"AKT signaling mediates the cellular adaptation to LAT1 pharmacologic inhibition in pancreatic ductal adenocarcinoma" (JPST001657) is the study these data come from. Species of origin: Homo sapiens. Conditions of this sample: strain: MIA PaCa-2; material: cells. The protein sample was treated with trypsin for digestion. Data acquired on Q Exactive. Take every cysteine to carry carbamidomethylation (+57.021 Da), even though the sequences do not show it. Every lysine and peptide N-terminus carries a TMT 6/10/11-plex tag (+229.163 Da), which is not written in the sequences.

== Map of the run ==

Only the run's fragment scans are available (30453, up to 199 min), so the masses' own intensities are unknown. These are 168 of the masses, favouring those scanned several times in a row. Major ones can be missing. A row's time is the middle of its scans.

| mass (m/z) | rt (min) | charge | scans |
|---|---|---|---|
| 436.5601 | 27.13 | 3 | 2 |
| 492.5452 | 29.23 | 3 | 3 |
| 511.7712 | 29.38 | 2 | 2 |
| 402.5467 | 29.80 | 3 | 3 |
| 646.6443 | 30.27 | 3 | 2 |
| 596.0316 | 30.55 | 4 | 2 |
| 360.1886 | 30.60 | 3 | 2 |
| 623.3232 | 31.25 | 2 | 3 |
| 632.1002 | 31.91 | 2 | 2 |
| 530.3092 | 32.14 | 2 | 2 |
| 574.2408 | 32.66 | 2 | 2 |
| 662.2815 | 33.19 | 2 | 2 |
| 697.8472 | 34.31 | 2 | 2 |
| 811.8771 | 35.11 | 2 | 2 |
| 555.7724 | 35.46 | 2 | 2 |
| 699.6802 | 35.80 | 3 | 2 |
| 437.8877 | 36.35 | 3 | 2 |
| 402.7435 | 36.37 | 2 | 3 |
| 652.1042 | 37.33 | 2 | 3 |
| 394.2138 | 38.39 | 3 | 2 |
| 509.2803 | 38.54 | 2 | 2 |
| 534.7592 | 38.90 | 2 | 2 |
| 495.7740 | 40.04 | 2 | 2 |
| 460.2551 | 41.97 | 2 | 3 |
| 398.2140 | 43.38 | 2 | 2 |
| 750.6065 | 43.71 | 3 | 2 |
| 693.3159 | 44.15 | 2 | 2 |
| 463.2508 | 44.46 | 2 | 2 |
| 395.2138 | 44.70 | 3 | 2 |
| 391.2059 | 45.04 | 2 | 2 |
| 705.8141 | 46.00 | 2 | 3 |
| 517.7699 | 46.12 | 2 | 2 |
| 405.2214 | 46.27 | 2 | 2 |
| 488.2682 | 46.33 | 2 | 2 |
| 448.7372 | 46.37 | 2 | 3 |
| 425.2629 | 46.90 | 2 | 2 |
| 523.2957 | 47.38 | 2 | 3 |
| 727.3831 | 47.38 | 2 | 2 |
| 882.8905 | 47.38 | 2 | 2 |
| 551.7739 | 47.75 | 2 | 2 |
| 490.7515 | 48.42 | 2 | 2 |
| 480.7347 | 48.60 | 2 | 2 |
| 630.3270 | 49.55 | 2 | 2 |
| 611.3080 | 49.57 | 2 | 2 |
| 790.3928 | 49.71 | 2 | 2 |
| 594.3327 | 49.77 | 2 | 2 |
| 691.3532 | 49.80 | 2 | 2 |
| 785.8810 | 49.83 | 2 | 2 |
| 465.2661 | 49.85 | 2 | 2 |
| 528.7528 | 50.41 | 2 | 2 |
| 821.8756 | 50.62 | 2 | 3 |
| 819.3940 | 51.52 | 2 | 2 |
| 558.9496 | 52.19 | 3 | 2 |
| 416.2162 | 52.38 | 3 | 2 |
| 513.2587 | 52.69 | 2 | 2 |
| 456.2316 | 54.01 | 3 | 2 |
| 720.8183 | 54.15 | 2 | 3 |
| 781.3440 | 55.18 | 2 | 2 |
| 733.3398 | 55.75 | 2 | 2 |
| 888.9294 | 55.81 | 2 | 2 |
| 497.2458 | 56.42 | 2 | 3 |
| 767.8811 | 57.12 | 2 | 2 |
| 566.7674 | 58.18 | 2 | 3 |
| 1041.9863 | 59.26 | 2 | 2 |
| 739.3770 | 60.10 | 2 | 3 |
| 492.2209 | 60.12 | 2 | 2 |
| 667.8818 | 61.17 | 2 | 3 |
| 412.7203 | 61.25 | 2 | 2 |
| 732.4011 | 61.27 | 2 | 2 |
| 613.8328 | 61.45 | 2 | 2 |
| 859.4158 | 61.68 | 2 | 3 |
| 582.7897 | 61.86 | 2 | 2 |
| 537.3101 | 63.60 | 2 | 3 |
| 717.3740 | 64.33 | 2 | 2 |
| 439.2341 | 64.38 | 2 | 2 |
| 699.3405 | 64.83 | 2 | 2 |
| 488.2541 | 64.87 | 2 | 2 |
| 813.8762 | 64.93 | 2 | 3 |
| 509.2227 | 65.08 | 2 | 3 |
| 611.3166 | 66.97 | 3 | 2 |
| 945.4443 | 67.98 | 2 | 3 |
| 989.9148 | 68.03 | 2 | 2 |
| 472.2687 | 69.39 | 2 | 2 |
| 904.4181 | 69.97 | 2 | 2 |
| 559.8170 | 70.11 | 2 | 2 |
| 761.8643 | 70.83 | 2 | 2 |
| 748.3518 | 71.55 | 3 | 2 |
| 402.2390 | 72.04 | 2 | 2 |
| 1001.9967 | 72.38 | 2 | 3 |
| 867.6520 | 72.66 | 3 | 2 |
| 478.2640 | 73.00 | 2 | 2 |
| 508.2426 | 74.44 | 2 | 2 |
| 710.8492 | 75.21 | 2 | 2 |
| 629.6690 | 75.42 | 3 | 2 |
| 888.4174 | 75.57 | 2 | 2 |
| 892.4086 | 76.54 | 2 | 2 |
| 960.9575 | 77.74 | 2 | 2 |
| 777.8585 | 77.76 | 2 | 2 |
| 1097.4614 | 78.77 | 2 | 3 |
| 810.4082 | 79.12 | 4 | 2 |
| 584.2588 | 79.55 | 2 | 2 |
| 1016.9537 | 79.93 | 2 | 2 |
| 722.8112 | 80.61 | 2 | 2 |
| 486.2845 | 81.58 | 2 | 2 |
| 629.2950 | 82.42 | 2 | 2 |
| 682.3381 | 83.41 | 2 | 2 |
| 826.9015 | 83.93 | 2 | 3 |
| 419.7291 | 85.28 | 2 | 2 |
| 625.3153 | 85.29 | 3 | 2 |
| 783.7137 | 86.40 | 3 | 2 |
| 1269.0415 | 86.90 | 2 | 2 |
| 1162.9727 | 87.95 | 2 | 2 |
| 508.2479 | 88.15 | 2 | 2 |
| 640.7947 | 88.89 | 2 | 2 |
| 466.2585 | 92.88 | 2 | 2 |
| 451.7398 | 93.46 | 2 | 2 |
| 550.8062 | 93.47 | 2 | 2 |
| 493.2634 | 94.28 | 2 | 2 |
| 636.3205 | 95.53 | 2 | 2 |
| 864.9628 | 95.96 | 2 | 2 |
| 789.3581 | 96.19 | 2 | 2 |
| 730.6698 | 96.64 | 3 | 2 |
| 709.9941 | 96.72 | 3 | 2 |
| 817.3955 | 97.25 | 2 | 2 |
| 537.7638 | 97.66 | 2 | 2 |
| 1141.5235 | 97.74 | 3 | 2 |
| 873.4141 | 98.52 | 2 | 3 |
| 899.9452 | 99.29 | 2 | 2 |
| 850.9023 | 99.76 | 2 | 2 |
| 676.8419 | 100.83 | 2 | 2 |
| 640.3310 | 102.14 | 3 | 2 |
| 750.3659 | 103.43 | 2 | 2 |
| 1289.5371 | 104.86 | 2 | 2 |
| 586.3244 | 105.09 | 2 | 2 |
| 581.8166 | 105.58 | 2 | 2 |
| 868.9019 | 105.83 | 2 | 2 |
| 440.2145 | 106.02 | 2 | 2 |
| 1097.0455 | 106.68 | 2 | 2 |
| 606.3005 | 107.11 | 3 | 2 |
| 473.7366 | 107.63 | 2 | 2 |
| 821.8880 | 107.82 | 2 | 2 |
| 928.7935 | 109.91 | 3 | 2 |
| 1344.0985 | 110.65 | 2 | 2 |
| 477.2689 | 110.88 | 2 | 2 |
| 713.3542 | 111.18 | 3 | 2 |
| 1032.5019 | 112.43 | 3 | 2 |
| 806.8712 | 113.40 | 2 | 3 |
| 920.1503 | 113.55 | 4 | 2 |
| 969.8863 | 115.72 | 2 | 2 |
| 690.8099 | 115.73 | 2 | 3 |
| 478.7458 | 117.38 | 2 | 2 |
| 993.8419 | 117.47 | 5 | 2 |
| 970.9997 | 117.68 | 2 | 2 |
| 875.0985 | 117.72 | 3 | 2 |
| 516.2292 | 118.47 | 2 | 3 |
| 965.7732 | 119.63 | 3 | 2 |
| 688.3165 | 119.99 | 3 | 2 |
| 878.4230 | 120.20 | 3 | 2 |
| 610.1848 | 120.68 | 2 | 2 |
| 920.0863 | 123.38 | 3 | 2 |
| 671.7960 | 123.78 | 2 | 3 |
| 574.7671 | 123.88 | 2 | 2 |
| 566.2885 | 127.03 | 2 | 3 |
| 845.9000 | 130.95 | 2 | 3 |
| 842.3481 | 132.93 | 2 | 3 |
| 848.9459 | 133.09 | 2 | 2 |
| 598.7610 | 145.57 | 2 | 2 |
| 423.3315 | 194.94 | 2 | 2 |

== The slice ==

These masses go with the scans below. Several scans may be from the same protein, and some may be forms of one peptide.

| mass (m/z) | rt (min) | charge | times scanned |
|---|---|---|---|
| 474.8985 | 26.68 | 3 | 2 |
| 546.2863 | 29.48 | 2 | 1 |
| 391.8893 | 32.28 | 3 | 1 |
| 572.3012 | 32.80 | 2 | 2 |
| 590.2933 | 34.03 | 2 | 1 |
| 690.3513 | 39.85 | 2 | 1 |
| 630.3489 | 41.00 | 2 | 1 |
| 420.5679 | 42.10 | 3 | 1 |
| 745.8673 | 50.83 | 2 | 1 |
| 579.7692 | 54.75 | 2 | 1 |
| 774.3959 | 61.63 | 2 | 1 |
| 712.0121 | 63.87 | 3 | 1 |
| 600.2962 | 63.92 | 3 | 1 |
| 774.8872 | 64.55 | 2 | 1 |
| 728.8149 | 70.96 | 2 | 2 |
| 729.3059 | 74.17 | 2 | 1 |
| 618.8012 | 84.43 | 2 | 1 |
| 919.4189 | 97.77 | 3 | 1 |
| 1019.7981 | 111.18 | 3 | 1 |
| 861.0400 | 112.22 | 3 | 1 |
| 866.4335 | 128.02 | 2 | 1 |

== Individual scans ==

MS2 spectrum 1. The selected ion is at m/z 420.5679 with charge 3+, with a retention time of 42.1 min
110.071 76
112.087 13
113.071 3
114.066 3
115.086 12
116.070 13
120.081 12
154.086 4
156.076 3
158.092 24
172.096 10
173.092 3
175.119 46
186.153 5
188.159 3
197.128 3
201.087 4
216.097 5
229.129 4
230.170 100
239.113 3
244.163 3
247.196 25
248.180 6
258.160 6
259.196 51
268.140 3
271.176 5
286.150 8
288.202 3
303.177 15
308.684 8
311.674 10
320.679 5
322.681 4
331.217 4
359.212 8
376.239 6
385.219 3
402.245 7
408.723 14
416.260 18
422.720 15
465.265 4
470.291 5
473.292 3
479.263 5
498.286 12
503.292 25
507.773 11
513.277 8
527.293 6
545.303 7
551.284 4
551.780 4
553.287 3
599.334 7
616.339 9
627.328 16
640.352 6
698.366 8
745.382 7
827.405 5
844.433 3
Proposed sequence: EREAELGAR
Conf.: very high
From: Polyadenylate-binding protein 1 (PABPC1, P11940) (or a close relative)
Fragment matches: {"112.087": "immonium R-NH3", "158.092": "y1-NH3", "175.119": "y1", "229.129": "y2-NH3", "230.170": "cleaved tag", "258.160": "b2²⁺", "286.150": "y3-NH3", "303.177": "y3", "322.681": "b3²⁺", "331.217": "a1", "359.212": "b1", "416.260": "y4", "422.720": "b5²⁺", "479.263": "b6²⁺", "498.286": "b2-NH3", "507.773": "b7²⁺", "527.293": "y5-H2O", "545.303": "y5", "616.339": "y6", "627.328": "b3-NH3", "698.366": "b4-NH3", "745.382": "y7", "827.405": "b5-NH3", "844.433": "b5"}

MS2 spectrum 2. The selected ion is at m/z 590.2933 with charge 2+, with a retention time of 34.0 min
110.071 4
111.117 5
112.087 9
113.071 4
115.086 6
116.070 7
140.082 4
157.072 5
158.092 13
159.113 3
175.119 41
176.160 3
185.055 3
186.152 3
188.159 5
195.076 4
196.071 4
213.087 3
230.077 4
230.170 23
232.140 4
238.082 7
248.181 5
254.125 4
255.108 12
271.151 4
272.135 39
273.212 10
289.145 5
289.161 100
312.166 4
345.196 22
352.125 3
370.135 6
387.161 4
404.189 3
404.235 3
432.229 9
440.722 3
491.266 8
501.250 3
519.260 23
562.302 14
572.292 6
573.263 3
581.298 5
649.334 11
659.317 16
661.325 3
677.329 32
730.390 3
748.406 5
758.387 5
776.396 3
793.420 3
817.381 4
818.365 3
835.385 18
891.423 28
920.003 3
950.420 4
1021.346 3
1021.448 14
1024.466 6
Proposed sequence: DSSASVDNR
Conf.: very high
From: Ubiquitin carboxyl-terminal hydrolase 47 (USP47, Q96K76)
Fragment matches: {"112.087": "immonium R-NH3", "158.092": "y1-NH3", "175.119": "y1", "230.077": "internal DN", "230.170": "cleaved tag", "271.151": "y2-H2O", "272.135": "y2-NH3", "289.161": "y2", "345.196": "b1", "387.161": "y3-NH3", "404.189": "y3", "404.235": "a2", "432.229": "b2", "491.266": "a3", "501.250": "b3-H2O", "519.260": "b3", "572.292": "b4-H2O", "573.263": "y5-NH3", "649.334": "a5", "659.317": "b5-H2O", "661.325": "y6", "677.329": "b5", "748.406": "a6", "758.387": "b6-H2O", "776.396": "b6", "817.381": "y8-H2O", "818.365": "y8-NH3", "835.385": "y8", "891.423": "b7"}

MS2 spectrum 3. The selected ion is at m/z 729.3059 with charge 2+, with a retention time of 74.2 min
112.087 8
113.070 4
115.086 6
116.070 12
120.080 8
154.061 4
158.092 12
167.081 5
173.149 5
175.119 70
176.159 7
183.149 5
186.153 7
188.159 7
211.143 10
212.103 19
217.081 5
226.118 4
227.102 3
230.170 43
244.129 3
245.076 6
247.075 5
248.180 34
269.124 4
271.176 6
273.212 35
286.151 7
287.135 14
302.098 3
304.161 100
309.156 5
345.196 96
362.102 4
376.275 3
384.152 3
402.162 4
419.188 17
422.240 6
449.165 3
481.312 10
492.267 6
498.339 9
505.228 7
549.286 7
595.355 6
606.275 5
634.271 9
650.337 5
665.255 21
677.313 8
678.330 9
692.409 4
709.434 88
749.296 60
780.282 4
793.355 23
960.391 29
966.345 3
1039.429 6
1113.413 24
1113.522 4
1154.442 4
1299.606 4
Proposed sequence: N[Deamidated]FGEDMDDER
Conf.: very high
From: Polyadenylate-binding protein 1 (PABPC1, P11940) (or a close relative)
Fragment matches: {"112.087": "immonium R-NH3", "120.080": "immonium F", "158.092": "y1-NH3", "175.119": "y1", "217.081": "internal ED-CO", "230.170": "cleaved tag", "245.076": "internal ED", "247.075": "internal DM", "286.151": "y2-H2O", "287.135": "y2-NH3", "302.098": "internal GED", "304.161": "y2", "345.196": "b1", "362.102": "internal DMD", "402.162": "y3-NH3", "419.188": "y3", "449.165": "internal FGED", "492.267": "b2", "549.286": "b3", "650.337": "a4", "665.255": "y5", "678.330": "b4", "780.282": "y6", "793.355": "b5", "966.345": "y8", "1039.429": "b7", "1113.413": "y9", "1154.442": "b8"}

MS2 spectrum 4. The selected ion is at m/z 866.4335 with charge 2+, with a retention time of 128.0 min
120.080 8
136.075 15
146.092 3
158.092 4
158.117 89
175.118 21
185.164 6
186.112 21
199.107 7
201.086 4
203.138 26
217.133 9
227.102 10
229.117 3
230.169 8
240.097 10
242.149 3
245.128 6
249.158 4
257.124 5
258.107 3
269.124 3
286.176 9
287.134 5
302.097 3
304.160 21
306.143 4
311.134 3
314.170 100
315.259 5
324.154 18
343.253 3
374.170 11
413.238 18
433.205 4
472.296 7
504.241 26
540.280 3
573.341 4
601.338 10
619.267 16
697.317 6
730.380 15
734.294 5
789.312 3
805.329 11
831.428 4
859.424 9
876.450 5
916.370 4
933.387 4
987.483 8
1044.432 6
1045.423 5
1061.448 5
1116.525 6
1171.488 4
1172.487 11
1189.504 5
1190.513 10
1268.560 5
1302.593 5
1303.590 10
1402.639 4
Proposed sequence: no reliable match

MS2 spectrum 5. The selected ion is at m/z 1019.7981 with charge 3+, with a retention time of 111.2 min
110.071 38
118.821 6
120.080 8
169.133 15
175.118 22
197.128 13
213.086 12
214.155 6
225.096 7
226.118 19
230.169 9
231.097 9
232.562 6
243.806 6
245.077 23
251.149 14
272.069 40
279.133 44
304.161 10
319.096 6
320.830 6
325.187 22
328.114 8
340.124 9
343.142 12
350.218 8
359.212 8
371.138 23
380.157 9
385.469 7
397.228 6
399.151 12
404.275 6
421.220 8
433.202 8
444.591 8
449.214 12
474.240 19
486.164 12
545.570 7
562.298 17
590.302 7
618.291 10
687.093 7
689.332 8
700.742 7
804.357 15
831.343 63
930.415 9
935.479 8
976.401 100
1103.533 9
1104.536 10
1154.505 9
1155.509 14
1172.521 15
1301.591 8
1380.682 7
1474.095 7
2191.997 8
Proposed sequence: EDGSADGDPVQIDFIDSHVPGEDEER
Conf.: very high
From: Leucine-rich repeat and calponin homology domain-containing protein 4 (LRCH4, O75427)
Fragment matches: {"110.071": "immonium H", "120.080": "immonium F", "175.118": "y1", "230.169": "cleaved tag", "304.161": "y2", "325.187": "internal PVQ", "340.124": "internal DSH", "359.212": "b1", "399.151": "internal PGED", "421.220": "internal SHVP", "433.202": "y3", "474.240": "b2", "618.291": "b4", "689.332": "b5", "804.357": "b6", "831.343": "y7", "930.415": "y8", "976.401": "b8", "1154.505": "y10", "1172.521": "b10"}

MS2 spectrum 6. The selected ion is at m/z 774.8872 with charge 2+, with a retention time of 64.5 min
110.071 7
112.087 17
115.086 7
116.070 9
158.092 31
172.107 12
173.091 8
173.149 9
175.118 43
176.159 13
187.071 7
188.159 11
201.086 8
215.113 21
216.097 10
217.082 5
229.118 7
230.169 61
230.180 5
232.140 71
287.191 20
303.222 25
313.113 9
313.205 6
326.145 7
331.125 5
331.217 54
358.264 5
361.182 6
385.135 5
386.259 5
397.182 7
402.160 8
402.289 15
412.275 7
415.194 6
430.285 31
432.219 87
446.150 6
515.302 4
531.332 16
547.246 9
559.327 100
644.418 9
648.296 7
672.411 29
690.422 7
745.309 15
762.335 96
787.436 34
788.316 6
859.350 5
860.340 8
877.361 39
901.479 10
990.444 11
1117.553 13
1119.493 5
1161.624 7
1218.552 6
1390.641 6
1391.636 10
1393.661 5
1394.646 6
Proposed sequence: TIQ[Deamidated]VDNTDAEGR
Conf.: high
From: Cytosol aminopeptidase (LAP3, P28838)
Fragment matches: {"112.087": "immonium R-NH3", "158.092": "y1-NH3", "173.091": "internal AE-CO", "175.118": "y1", "187.071": "internal DA", "201.086": "internal AE", "215.113": "y2-NH3", "216.097": "internal NT", "217.082": "internal TD", "229.118": "internal Q[Deamidated]V", "230.169": "cleaved tag", "232.140": "y2", "303.222": "a1", "313.113": "internal DNT-H2O", "331.125": "internal DNT", "331.217": "b1", "361.182": "y3", "402.160": "internal NTDA", "415.194": "y4-NH3", "432.219": "y4", "446.150": "internal DNTD", "547.246": "y5", "644.418": "a4", "648.296": "y6", "672.411": "b4", "745.309": "y7-NH3", "762.335": "y7", "787.436": "b5", "859.350": "y8-H2O", "860.340": "y8-NH3", "877.361": "y8", "901.479": "b6", "1117.553": "b8", "1218.552": "y11"}

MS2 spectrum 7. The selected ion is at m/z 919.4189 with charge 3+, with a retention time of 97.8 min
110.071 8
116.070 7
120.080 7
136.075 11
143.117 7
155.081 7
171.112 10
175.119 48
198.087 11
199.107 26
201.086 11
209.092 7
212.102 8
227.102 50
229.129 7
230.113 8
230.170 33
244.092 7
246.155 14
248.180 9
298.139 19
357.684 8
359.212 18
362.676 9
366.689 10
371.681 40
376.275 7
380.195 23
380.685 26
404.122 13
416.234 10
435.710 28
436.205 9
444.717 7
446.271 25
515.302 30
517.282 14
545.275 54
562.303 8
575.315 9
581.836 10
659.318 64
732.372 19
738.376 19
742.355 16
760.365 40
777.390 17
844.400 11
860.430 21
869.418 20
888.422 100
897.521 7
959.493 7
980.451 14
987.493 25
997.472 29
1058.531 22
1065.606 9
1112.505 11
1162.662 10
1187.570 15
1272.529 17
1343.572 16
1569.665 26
Proposed sequence: EGENTQVAEPEACDQMYESLAR
Conf.: very high
From: Ubiquinol-cytochrome c reductase complex assembly factor 2 (UQCC2, Q9BRT2)
Fragment matches: {"136.075": "immonium Y", "143.117": "internal VA-CO", "171.112": "internal VA", "175.119": "y1", "199.107": "internal EP-CO", "201.086": "internal AE", "209.092": "internal EP-H2O", "212.102": "internal TQ-H2O", "227.102": "internal EP", "229.129": "y2-NH3", "230.113": "internal TQ", "230.170": "cleaved tag", "244.092": "internal EN", "246.155": "y2", "298.139": "internal AEP", "359.212": "b1", "404.122": "internal CDQ", "416.234": "b2", "446.271": "y4", "517.282": "a3", "545.275": "b3", "575.315": "y5", "659.318": "b4", "732.372": "a5", "738.376": "y6", "742.355": "b5-H2O", "760.365": "b5", "860.430": "a6", "869.418": "y7", "888.422": "b6", "959.493": "a7", "980.451": "y8-NH3", "987.493": "b7", "997.472": "y8", "1058.531": "b8", "1112.505": "y9", "1187.570": "b9", "1272.529": "y10", "1343.572": "y11", "1569.665": "y13"}

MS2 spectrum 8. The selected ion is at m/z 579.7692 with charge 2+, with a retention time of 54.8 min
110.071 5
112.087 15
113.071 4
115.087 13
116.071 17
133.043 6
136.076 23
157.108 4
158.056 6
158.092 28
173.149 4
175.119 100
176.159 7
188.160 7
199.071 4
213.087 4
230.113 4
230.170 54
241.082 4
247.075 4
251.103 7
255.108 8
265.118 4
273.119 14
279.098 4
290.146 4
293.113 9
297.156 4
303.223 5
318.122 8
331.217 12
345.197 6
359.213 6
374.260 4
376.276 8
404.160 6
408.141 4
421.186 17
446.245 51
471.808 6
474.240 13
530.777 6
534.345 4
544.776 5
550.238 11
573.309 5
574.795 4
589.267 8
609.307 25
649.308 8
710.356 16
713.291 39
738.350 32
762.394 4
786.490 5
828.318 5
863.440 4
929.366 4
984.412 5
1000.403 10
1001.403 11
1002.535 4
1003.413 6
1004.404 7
Proposed sequence: TDYEMDR
Conf.: very high
From: Iron-sulfur cluster co-chaperone protein HscB (HSCB, Q8IWL3)
Fragment matches: {"112.087": "immonium R-NH3", "136.076": "immonium Y", "157.108": "y1-H2O", "158.092": "y1-NH3", "175.119": "y1", "230.170": "cleaved tag", "247.075": "internal MD", "251.103": "internal DY-CO", "265.118": "internal YE-CO", "273.119": "y2-NH3", "279.098": "internal DY", "290.146": "y2", "293.113": "internal YE", "303.223": "a1", "331.217": "b1", "404.160": "y3-NH3", "408.141": "internal DYE", "421.186": "y3", "446.245": "b2", "609.307": "b3", "710.356": "a4", "713.291": "y5", "738.350": "b4", "828.318": "y6", "984.412": "b6"}

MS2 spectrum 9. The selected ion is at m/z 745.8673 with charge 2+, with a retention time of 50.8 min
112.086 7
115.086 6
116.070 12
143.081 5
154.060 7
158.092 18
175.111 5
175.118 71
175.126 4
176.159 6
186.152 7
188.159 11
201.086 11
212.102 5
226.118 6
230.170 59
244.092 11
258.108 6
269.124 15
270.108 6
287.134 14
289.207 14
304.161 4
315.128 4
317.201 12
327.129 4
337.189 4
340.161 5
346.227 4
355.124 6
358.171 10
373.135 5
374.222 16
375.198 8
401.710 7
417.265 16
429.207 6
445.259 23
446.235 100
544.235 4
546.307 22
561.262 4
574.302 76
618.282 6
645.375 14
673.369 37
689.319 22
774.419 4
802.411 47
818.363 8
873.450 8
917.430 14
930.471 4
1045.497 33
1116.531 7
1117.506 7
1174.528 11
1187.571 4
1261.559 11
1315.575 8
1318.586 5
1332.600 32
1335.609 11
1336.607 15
Proposed sequence: SGAEVEAGDAAER
Conf.: very high
From: Isoform 2 of Ribonucleoprotein PTB-binding 1 (RAVER1, Q8IY67-2) (or a close relative)
Fragment matches: {"112.086": "immonium R-NH3", "115.086": "internal AA-CO", "143.081": "internal AA", "158.092": "y1-NH3", "175.118": "y1", "201.086": "internal AE", "230.170": "cleaved tag", "244.092": "internal AGD", "258.108": "internal GAE", "287.134": "y2-NH3", "289.207": "a1", "304.161": "y2", "315.128": "internal AGDA", "317.201": "b1", "346.227": "a2", "358.171": "y3-NH3", "373.135": "internal EAGD", "374.222": "b2", "375.198": "y3", "417.265": "a3", "429.207": "y4-NH3", "445.259": "b3", "446.235": "y4", "544.235": "y5-NH3", "546.307": "a4", "561.262": "y5", "574.302": "b4", "618.282": "y6", "645.375": "a5", "673.369": "b5", "689.319": "y7", "774.419": "a6", "802.411": "b6", "818.363": "y8", "873.450": "b7", "917.430": "y9", "930.471": "b8", "1045.497": "b9", "1116.531": "b10", "1117.506": "y11", "1174.528": "y12", "1187.571": "b11"}

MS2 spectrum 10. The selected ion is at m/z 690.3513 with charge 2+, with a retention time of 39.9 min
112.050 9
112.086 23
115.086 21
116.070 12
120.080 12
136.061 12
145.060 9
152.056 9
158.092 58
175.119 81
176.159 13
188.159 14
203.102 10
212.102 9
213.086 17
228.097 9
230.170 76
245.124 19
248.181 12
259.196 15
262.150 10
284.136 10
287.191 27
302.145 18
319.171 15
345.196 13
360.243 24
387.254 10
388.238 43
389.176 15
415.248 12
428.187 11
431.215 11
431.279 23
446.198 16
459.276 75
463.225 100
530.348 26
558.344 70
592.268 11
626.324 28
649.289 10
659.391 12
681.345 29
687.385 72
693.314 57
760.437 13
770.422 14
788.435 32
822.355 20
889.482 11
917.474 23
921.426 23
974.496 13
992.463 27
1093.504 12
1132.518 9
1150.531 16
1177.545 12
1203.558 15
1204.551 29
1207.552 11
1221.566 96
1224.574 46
Proposed sequence: GTAVETEGSGSR
Conf.: very high
From: Solute carrier family 2, facilitated glucose transporter member 12 (SLC2A12, Q8TD20)
Fragment matches: {"112.086": "immonium R-NH3", "145.060": "internal GS", "158.092": "y1-NH3", "175.119": "y1", "230.170": "cleaved tag", "245.124": "y2-NH3", "259.196": "a1", "262.150": "y2", "287.191": "b1", "302.145": "y3-NH3", "319.171": "y3", "360.243": "a2", "388.238": "b2", "389.176": "y4-NH3", "431.279": "a3", "446.198": "y5-NH3", "459.276": "b3", "463.225": "y5", "530.348": "a4", "558.344": "b4", "592.268": "y6", "659.391": "a5", "681.345": "precursor-H2O²⁺", "687.385": "b5", "693.314": "y7", "760.437": "a6", "770.422": "b6-H2O", "788.435": "b6", "822.355": "y8", "889.482": "a7", "917.474": "b7", "921.426": "y9", "974.496": "b8", "992.463": "y10", "1093.504": "y11"}

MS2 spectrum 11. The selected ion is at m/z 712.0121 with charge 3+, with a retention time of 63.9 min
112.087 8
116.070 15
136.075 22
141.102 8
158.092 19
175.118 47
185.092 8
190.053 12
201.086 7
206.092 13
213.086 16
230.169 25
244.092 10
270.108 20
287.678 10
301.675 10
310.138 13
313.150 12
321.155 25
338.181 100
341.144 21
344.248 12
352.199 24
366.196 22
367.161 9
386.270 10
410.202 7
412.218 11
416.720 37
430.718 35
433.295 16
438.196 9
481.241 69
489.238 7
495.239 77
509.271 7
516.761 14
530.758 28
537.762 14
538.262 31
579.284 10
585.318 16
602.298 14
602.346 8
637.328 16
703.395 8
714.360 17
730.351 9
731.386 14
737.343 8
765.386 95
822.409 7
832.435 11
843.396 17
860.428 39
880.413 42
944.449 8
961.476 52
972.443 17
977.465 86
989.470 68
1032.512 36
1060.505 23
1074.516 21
Proposed sequence: RSEEEEAPPDGAVAEYR
Conf.: very high
From: Spliceosome-associated protein CWC27 homolog (CWC27, Q6UX04)
Fragment matches: {"112.087": "immonium R-NH3", "136.075": "immonium Y", "158.092": "y1-NH3", "175.118": "y1", "185.092": "internal PD-CO", "201.086": "internal EA", "213.086": "internal PD", "230.169": "cleaved tag", "244.092": "internal DGA", "270.108": "internal PDG", "301.675": "b3²⁺", "310.138": "internal PPD", "321.155": "y2-NH3", "338.181": "y2", "341.144": "internal PDGA", "366.196": "b4²⁺", "367.161": "internal PPDG", "386.270": "b1", "430.718": "b5²⁺", "438.196": "internal PPDGA", "489.238": "y9²⁺", "495.239": "b6²⁺", "530.758": "b7²⁺", "537.762": "y10²⁺", "538.262": "y4", "579.284": "b8²⁺", "585.318": "b3-NH3", "602.346": "b3", "637.328": "y5", "703.395": "a4", "714.360": "b4-NH3", "731.386": "b4", "765.386": "y7", "832.435": "a5", "843.396": "b5-NH3", "860.428": "b5", "880.413": "y8", "961.476": "a6", "972.443": "b6-NH3", "977.465": "y9", "989.470": "b6", "1032.512": "a7", "1060.505": "b7", "1074.516": "y10"}

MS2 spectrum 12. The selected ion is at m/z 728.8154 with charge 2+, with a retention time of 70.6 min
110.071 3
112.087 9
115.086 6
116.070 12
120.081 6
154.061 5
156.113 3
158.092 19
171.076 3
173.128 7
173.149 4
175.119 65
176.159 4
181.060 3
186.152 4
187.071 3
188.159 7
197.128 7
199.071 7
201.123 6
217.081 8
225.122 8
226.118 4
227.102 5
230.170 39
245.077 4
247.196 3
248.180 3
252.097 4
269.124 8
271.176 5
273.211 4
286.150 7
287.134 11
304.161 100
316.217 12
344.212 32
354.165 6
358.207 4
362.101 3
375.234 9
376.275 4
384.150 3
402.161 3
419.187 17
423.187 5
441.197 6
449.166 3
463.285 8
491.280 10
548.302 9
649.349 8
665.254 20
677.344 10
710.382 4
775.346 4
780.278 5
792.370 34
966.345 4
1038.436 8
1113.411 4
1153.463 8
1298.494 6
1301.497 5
Against scan 3, this peptide measures about 0.98 Da lighter. Shared peaks include that scan's y1, y2, y3, y5, y6, y8 and y9. Moved by the same mass: that scan's b1 to 344.212, b2 to 491.280, b3 to 548.302, b4 to 677.344, b5 to 792.370.
Proposed sequence: NFGEDMDDER
Conf.: very high
From: Polyadenylate-binding protein 1 (PABPC1, P11940) (or a close relative)
Fragment matches: {"112.087": "immonium R-NH3", "120.081": "immonium F", "158.092": "y1-NH3", "175.119": "y1", "187.071": "internal GE", "217.081": "internal ED-CO", "230.170": "cleaved tag", "245.077": "internal ED", "286.150": "y2-H2O", "287.134": "y2-NH3", "304.161": "y2", "316.217": "a1", "344.212": "b1", "362.101": "internal DMD", "402.161": "y3-NH3", "419.187": "y3", "449.166": "internal FGED", "463.285": "a2", "491.280": "b2", "548.302": "b3", "649.349": "a4", "665.254": "y5", "677.344": "b4", "775.346": "b5-NH3", "780.278": "y6", "792.370": "b5", "966.345": "y8", "1038.436": "b7", "1113.411": "y9", "1153.463": "b8"}

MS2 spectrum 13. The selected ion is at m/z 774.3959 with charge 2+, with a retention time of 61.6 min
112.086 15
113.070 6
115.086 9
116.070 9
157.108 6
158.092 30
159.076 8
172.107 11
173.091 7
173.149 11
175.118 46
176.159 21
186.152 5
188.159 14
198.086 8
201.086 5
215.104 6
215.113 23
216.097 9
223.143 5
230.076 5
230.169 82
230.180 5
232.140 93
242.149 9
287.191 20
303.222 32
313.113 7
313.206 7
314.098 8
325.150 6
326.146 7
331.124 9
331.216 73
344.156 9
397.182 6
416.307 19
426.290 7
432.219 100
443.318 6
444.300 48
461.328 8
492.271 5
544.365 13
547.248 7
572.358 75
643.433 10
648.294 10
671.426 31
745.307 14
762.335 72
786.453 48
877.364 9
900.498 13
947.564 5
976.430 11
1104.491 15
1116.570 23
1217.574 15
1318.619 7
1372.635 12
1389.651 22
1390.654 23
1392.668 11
Relative to scan 6, the neutral mass is about 0.98 Da lighter. The peaks in common include that scan's b1, y1, y2, y4, y5, y6, y7 and y8. Shifted by that mass: scan 6's b4 to 671.426, b5 to 786.453, b6 to 900.498, b8 to 1116.570, y11 to 1217.574.
Proposed sequence: TIQVDNTDAEGR
Conf.: very high
From: Cytosol aminopeptidase (LAP3, P28838)
Fragment matches: {"112.086": "immonium R-NH3", "157.108": "y1-H2O", "158.092": "y1-NH3", "173.091": "internal AE-CO", "175.118": "y1", "198.086": "internal NT-H2O", "201.086": "internal AE", "215.104": "internal VD", "215.113": "y2-NH3", "216.097": "internal NT", "230.076": "internal DN", "230.169": "cleaved tag", "232.140": "y2", "242.149": "internal IQ", "303.222": "a1", "313.113": "internal DNT-H2O", "331.124": "internal DNT", "331.216": "b1", "344.156": "y3-NH3", "416.307": "a2", "426.290": "b2-H2O", "432.219": "y4", "444.300": "b2", "544.365": "a3", "547.248": "y5", "572.358": "b3", "643.433": "a4", "648.294": "y6", "671.426": "b4", "745.307": "y7-NH3", "762.335": "y7", "786.453": "b5", "877.364": "y8", "900.498": "b6", "976.430": "y9", "1104.491": "y10", "1116.570": "b8", "1217.574": "y11"}

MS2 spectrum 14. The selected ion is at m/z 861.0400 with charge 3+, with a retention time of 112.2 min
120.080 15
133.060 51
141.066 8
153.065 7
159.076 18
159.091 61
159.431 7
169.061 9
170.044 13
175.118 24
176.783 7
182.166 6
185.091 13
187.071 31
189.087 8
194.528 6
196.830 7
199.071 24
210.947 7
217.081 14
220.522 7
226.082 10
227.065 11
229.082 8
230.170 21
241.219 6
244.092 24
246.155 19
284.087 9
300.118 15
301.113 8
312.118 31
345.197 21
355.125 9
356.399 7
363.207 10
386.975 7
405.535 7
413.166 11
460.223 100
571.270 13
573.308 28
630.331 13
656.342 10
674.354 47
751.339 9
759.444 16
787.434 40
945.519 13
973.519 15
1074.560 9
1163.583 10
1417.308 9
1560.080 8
Proposed sequence: DN[Deamidated]LTLWTSENQGDEGDAGEGEN
Conf.: high
From: 14-3-3 protein beta/alpha (YWHAB, P31946)
Fragment matches: {"133.060": "y1", "159.076": "internal EG-CO", "159.091": "immonium W", "169.061": "internal EG-H2O", "187.071": "internal EG", "189.087": "internal TS", "199.071": "internal SE-H2O", "217.081": "internal SE", "230.170": "cleaved tag", "244.092": "y2-H2O", "301.113": "y3-H2O", "345.197": "b1", "460.223": "b2", "573.308": "b3", "656.342": "b4-H2O", "674.354": "b4", "759.444": "a5", "787.434": "b5", "945.519": "a6", "973.519": "b6", "1074.560": "b7"}

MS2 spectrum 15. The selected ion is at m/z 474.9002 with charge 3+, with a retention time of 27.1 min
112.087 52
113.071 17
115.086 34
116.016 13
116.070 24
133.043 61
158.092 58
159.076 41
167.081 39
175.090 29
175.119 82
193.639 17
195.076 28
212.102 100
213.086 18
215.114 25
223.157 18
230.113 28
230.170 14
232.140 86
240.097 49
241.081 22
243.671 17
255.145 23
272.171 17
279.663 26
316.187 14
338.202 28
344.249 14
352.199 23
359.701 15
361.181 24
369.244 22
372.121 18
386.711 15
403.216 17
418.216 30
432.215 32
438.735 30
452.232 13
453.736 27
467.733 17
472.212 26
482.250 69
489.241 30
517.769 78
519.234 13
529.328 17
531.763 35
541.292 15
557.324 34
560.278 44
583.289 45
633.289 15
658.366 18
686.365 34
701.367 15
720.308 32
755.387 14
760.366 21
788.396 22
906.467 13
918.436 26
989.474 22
Proposed sequence: RSTECAQEGR
Conf.: high
From: Germinal-center associated nuclear protein (MCM3AP, O60318)
Fragment matches: {"112.087": "immonium R-NH3", "133.043": "immonium C(cam)", "158.092": "y1-NH3", "175.119": "y1", "193.639": "b1²⁺", "215.114": "y2-NH3", "230.170": "cleaved tag", "232.140": "y2", "352.199": "b4²⁺", "361.181": "y3", "432.215": "b5²⁺", "467.733": "b6²⁺", "472.212": "y4-NH3", "489.241": "y4", "531.763": "b7²⁺", "557.324": "b3-NH3", "560.278": "y5", "686.365": "b4-NH3", "720.308": "y6"}

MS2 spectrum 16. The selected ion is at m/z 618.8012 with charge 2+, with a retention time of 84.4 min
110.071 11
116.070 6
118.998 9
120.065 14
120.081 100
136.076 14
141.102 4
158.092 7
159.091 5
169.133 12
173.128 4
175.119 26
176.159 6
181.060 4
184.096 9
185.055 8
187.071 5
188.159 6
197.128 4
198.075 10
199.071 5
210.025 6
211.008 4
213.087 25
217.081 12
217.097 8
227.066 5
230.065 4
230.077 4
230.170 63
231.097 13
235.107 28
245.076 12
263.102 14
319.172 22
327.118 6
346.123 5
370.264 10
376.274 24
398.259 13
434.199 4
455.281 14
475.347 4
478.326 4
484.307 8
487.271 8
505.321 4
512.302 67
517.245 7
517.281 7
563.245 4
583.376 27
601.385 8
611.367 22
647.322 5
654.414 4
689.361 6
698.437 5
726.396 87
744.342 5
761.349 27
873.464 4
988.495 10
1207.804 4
Proposed sequence: PAGGVDFDET
Conf.: very high
From: Protein PAXX (PAXX, Q9BUH6)
Fragment matches: {"120.065": "y1", "120.081": "immonium F", "217.081": "internal DE-CO", "227.066": "internal DE-H2O", "230.170": "cleaved tag", "231.097": "y2-H2O", "235.107": "internal DF-CO", "245.076": "internal DE", "263.102": "internal DF", "346.123": "y3-H2O", "370.264": "a2", "398.259": "b2", "455.281": "b3", "484.307": "a4", "512.302": "b4", "583.376": "a5", "611.367": "b5", "726.396": "b6", "873.464": "b7", "988.495": "b8"}

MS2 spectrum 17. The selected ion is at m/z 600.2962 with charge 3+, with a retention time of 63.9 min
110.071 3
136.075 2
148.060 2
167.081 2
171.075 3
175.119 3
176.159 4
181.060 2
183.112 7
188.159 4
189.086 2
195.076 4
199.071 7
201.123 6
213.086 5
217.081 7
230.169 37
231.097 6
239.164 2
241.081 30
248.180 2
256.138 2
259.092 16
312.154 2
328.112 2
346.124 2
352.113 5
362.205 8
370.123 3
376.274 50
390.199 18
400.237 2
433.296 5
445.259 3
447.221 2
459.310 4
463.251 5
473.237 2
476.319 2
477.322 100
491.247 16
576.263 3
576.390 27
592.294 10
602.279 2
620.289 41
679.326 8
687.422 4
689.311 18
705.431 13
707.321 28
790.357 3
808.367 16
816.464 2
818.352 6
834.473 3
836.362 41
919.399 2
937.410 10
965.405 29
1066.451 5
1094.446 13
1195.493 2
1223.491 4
Proposed sequence: CTESEEEEVTK
Conf.: very high
From: Ubiquitin carboxyl-terminal hydrolase 14 (USP14, P54578)
Fragment matches: {"183.112": "internal VT-H2O", "189.086": "internal ES-CO", "199.071": "internal ES-H2O", "201.123": "internal VT", "213.086": "internal TE-H2O", "217.081": "internal ES", "230.169": "cleaved tag", "231.097": "internal TE", "239.164": "y2²⁺", "241.081": "internal EE-H2O", "259.092": "internal EE", "328.112": "internal ESE-H2O", "346.124": "internal ESE", "362.205": "a1", "376.274": "y1", "390.199": "b1", "459.310": "y2-H2O", "463.251": "a2", "473.237": "b2-H2O", "477.322": "y2", "491.247": "b2", "576.390": "y3", "592.294": "a3", "602.279": "b3-H2O", "620.289": "b3", "679.326": "a4", "687.422": "y4-H2O", "689.311": "b4-H2O", "705.431": "y4", "707.321": "b4", "808.367": "a5", "816.464": "y5-H2O", "818.352": "b5-H2O", "834.473": "y5", "836.362": "b5", "937.410": "a6", "965.405": "b6", "1066.451": "a7", "1094.446": "b7", "1195.493": "a8", "1223.491": "b8"}

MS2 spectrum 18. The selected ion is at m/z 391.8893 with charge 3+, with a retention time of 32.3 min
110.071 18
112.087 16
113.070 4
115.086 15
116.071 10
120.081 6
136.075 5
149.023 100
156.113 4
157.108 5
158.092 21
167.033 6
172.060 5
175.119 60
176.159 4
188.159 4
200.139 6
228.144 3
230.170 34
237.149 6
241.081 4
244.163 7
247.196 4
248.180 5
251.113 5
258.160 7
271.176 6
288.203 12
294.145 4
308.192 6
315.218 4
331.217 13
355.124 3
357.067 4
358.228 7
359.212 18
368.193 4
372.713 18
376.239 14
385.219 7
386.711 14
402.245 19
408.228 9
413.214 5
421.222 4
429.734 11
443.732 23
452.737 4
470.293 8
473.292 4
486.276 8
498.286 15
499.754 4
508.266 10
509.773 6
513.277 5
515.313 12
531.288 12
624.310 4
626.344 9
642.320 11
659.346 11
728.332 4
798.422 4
Proposed sequence: ERQENLR
Conf.: very high
From: PRKC apoptosis WT1 regulator protein (PAWR, Q96IZ0)
Fragment matches: {"112.087": "immonium R-NH3", "157.108": "y1-H2O", "158.092": "y1-NH3", "175.119": "y1", "230.170": "cleaved tag", "258.160": "b2²⁺", "271.176": "y2-NH3", "288.203": "y2", "331.217": "a1", "359.212": "b1", "385.219": "y3-NH3", "386.711": "b4²⁺", "402.245": "y3", "408.228": "y6²⁺", "443.732": "b5²⁺", "498.286": "b2-NH3", "513.277": "y4-H2O", "515.313": "b2", "531.288": "y4", "626.344": "b3-NH3", "642.320": "y5-NH3", "659.346": "y5", "798.422": "y6-NH3"}

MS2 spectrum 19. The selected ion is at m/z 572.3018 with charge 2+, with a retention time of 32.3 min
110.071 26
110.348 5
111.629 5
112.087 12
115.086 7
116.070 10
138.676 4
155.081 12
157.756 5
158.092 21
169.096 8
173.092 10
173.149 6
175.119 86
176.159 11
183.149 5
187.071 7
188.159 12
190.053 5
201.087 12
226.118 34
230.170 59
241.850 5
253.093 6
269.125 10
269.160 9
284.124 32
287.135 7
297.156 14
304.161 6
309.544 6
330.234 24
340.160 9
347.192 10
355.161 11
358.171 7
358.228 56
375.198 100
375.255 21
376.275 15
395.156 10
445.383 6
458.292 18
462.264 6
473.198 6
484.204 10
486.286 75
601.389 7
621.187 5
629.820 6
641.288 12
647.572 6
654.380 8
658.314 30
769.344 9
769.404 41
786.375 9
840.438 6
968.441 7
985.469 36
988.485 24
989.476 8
Proposed sequence: QQPADAER
Conf.: very high
From: Polyadenylate-binding protein 1 (PABPC1, P11940) (or a close relative)
Fragment matches: {"112.087": "immonium R-NH3", "158.092": "y1-NH3", "169.096": "internal PA", "173.092": "internal AE-CO", "175.119": "y1", "187.071": "internal AD", "201.087": "internal AE", "226.118": "internal QP", "230.170": "cleaved tag", "284.124": "internal PAD", "287.135": "y2-NH3", "297.156": "internal QPA", "304.161": "y2", "330.234": "a1", "355.161": "internal PADA", "358.171": "y3-NH3", "358.228": "b1", "375.198": "y3", "458.292": "a2", "473.198": "y4-NH3", "484.204": "internal PADAE", "486.286": "b2", "641.288": "y6-NH3", "654.380": "b4", "658.314": "y6", "769.344": "y7-NH3", "769.404": "b5", "786.375": "y7", "840.438": "b6"}

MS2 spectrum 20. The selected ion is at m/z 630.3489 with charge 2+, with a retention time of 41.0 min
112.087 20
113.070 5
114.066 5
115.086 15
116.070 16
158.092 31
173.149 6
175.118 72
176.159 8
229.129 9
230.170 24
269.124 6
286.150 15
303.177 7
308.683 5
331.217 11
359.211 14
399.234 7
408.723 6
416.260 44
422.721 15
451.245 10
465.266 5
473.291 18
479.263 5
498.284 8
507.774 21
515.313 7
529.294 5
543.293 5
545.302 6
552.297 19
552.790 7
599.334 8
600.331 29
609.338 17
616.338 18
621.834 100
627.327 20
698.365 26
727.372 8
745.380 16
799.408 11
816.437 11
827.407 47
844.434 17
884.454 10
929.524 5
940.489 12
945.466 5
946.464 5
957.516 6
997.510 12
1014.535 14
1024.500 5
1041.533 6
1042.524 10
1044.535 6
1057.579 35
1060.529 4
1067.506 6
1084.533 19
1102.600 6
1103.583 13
Same neutral mass as scan 1, in a different charge state. Shared peaks include scan 1's b6²⁺, b7²⁺, y1, y3, y4, y5, y6 and y7.
Proposed sequence: EREAELGAR
Conf.: very high
From: Polyadenylate-binding protein 1 (PABPC1, P11940) (or a close relative)
Fragment matches: {"112.087": "immonium R-NH3", "158.092": "y1-NH3", "175.118": "y1", "229.129": "y2-NH3", "230.170": "cleaved tag", "286.150": "y3-NH3", "303.177": "y3", "331.217": "a1", "359.211": "b1", "399.234": "y4-NH3", "416.260": "y4", "422.721": "b5²⁺", "451.245": "y8²⁺", "479.263": "b6²⁺", "498.284": "b2-NH3", "507.774": "b7²⁺", "515.313": "b2", "543.293": "b8²⁺", "545.302": "y5", "616.338": "y6", "621.834": "precursor-NH3²⁺", "627.327": "b3-NH3", "698.365": "b4-NH3", "727.372": "y7-H2O", "745.380": "y7", "816.437": "a5", "827.407": "b5-NH3", "844.434": "b5", "884.454": "y8-NH3", "929.524": "a6", "940.489": "b6-NH3", "957.516": "b6", "997.510": "b7-NH3", "1014.535": "b7"}

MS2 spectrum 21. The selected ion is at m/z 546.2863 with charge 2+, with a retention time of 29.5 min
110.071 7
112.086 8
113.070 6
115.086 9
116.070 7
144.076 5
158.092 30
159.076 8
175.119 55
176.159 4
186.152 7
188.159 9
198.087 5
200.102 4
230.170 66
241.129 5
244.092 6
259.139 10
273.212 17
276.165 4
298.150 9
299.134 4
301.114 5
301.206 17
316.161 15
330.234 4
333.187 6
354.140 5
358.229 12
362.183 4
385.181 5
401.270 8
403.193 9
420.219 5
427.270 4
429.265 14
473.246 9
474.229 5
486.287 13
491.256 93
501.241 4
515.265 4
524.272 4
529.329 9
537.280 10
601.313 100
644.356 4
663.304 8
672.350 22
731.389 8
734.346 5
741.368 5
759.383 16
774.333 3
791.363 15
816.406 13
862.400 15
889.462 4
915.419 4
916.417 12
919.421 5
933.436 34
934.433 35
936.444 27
Proposed sequence: AGAGDASGTR
Conf.: very high
From: Very-long-chain (3R)-3-hydroxyacyl-CoA dehydratase 2 (HACD2, Q6Y1H2)
Fragment matches: {"112.086": "immonium R-NH3", "158.092": "y1-NH3", "159.076": "internal AS", "175.119": "y1", "230.170": "cleaved tag", "244.092": "internal AGD", "259.139": "y2-NH3", "273.212": "a1", "276.165": "y2", "301.114": "internal GAGD", "301.206": "b1", "316.161": "y3-NH3", "330.234": "a2", "333.187": "y3", "358.229": "b2", "401.270": "a3", "403.193": "y4-NH3", "420.219": "y4", "429.265": "b3", "473.246": "y5-H2O", "474.229": "y5-NH3", "486.287": "b4", "491.256": "y5", "537.280": "precursor-H2O²⁺", "601.313": "b5", "644.356": "a6", "663.304": "y7", "672.350": "b6", "731.389": "a7", "734.346": "y8", "741.368": "b7-H2O", "759.383": "b7", "774.333": "y9-NH3", "791.363": "y9", "816.406": "b8"}

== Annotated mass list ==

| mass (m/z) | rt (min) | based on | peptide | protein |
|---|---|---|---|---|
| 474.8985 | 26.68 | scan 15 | RSTECAQEGR | MCM3AP |
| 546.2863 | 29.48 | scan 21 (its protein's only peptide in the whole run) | AGAGDASGTR | HACD2 (rests on one peptide) |
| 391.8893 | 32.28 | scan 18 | ERQENLR | PAWR |
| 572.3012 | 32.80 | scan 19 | QQPADAER | PABPC1 (or a close relative) |
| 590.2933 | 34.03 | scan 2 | DSSASVDNR | USP47 |
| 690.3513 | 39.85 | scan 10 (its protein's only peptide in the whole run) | GTAVETEGSGSR | SLC2A12 (rests on one peptide) |
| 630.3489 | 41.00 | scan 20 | EREAELGAR | PABPC1 (or a close relative) |
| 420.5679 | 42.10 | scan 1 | EREAELGAR | PABPC1 (or a close relative) |
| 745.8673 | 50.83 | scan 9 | SGAEVEAGDAAER | RAVER1 (or a close relative) |
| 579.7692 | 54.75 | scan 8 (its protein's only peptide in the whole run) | TDYEMDR | HSCB (rests on one peptide) |
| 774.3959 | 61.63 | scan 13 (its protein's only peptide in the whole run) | TIQVDNTDAEGR | LAP3 (rests on one peptide) |
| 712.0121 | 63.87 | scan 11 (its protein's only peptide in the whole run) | RSEEEEAPPDGAVAEYR | CWC27 (rests on one peptide) |
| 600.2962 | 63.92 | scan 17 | CTESEEEEVTK | USP14 |
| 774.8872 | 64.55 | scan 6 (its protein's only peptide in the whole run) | TIQ[Deamidated]VDNTDAEGR | LAP3 (rests on one peptide) |
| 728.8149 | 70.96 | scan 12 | NFGEDMDDER | PABPC1 (or a close relative) |
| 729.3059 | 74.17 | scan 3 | N[Deamidated]FGEDMDDER | PABPC1 (or a close relative) |
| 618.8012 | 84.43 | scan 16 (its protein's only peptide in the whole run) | PAGGVDFDET | PAXX (rests on one peptide) |
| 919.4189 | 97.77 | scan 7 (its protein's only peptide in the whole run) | EGENTQVAEPEACDQMYESLAR | UQCC2 (rests on one peptide) |
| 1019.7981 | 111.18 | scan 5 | EDGSADGDPVQIDFIDSHVPGEDEER | LRCH4 |
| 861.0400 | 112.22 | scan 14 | DN[Deamidated]LTLWTSENQGDEGDAGEGEN | YWHAB |
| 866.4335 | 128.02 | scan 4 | unassigned | - |

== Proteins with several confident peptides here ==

- Scans 1, 3, 12, 19 and 20: 3 peptides of Polyadenylate-binding protein 1 (PABPC1, P11940). These scans cover residues 60-67, 178-186 and 197-206 of its 636 residues. Each could also come from a close relative.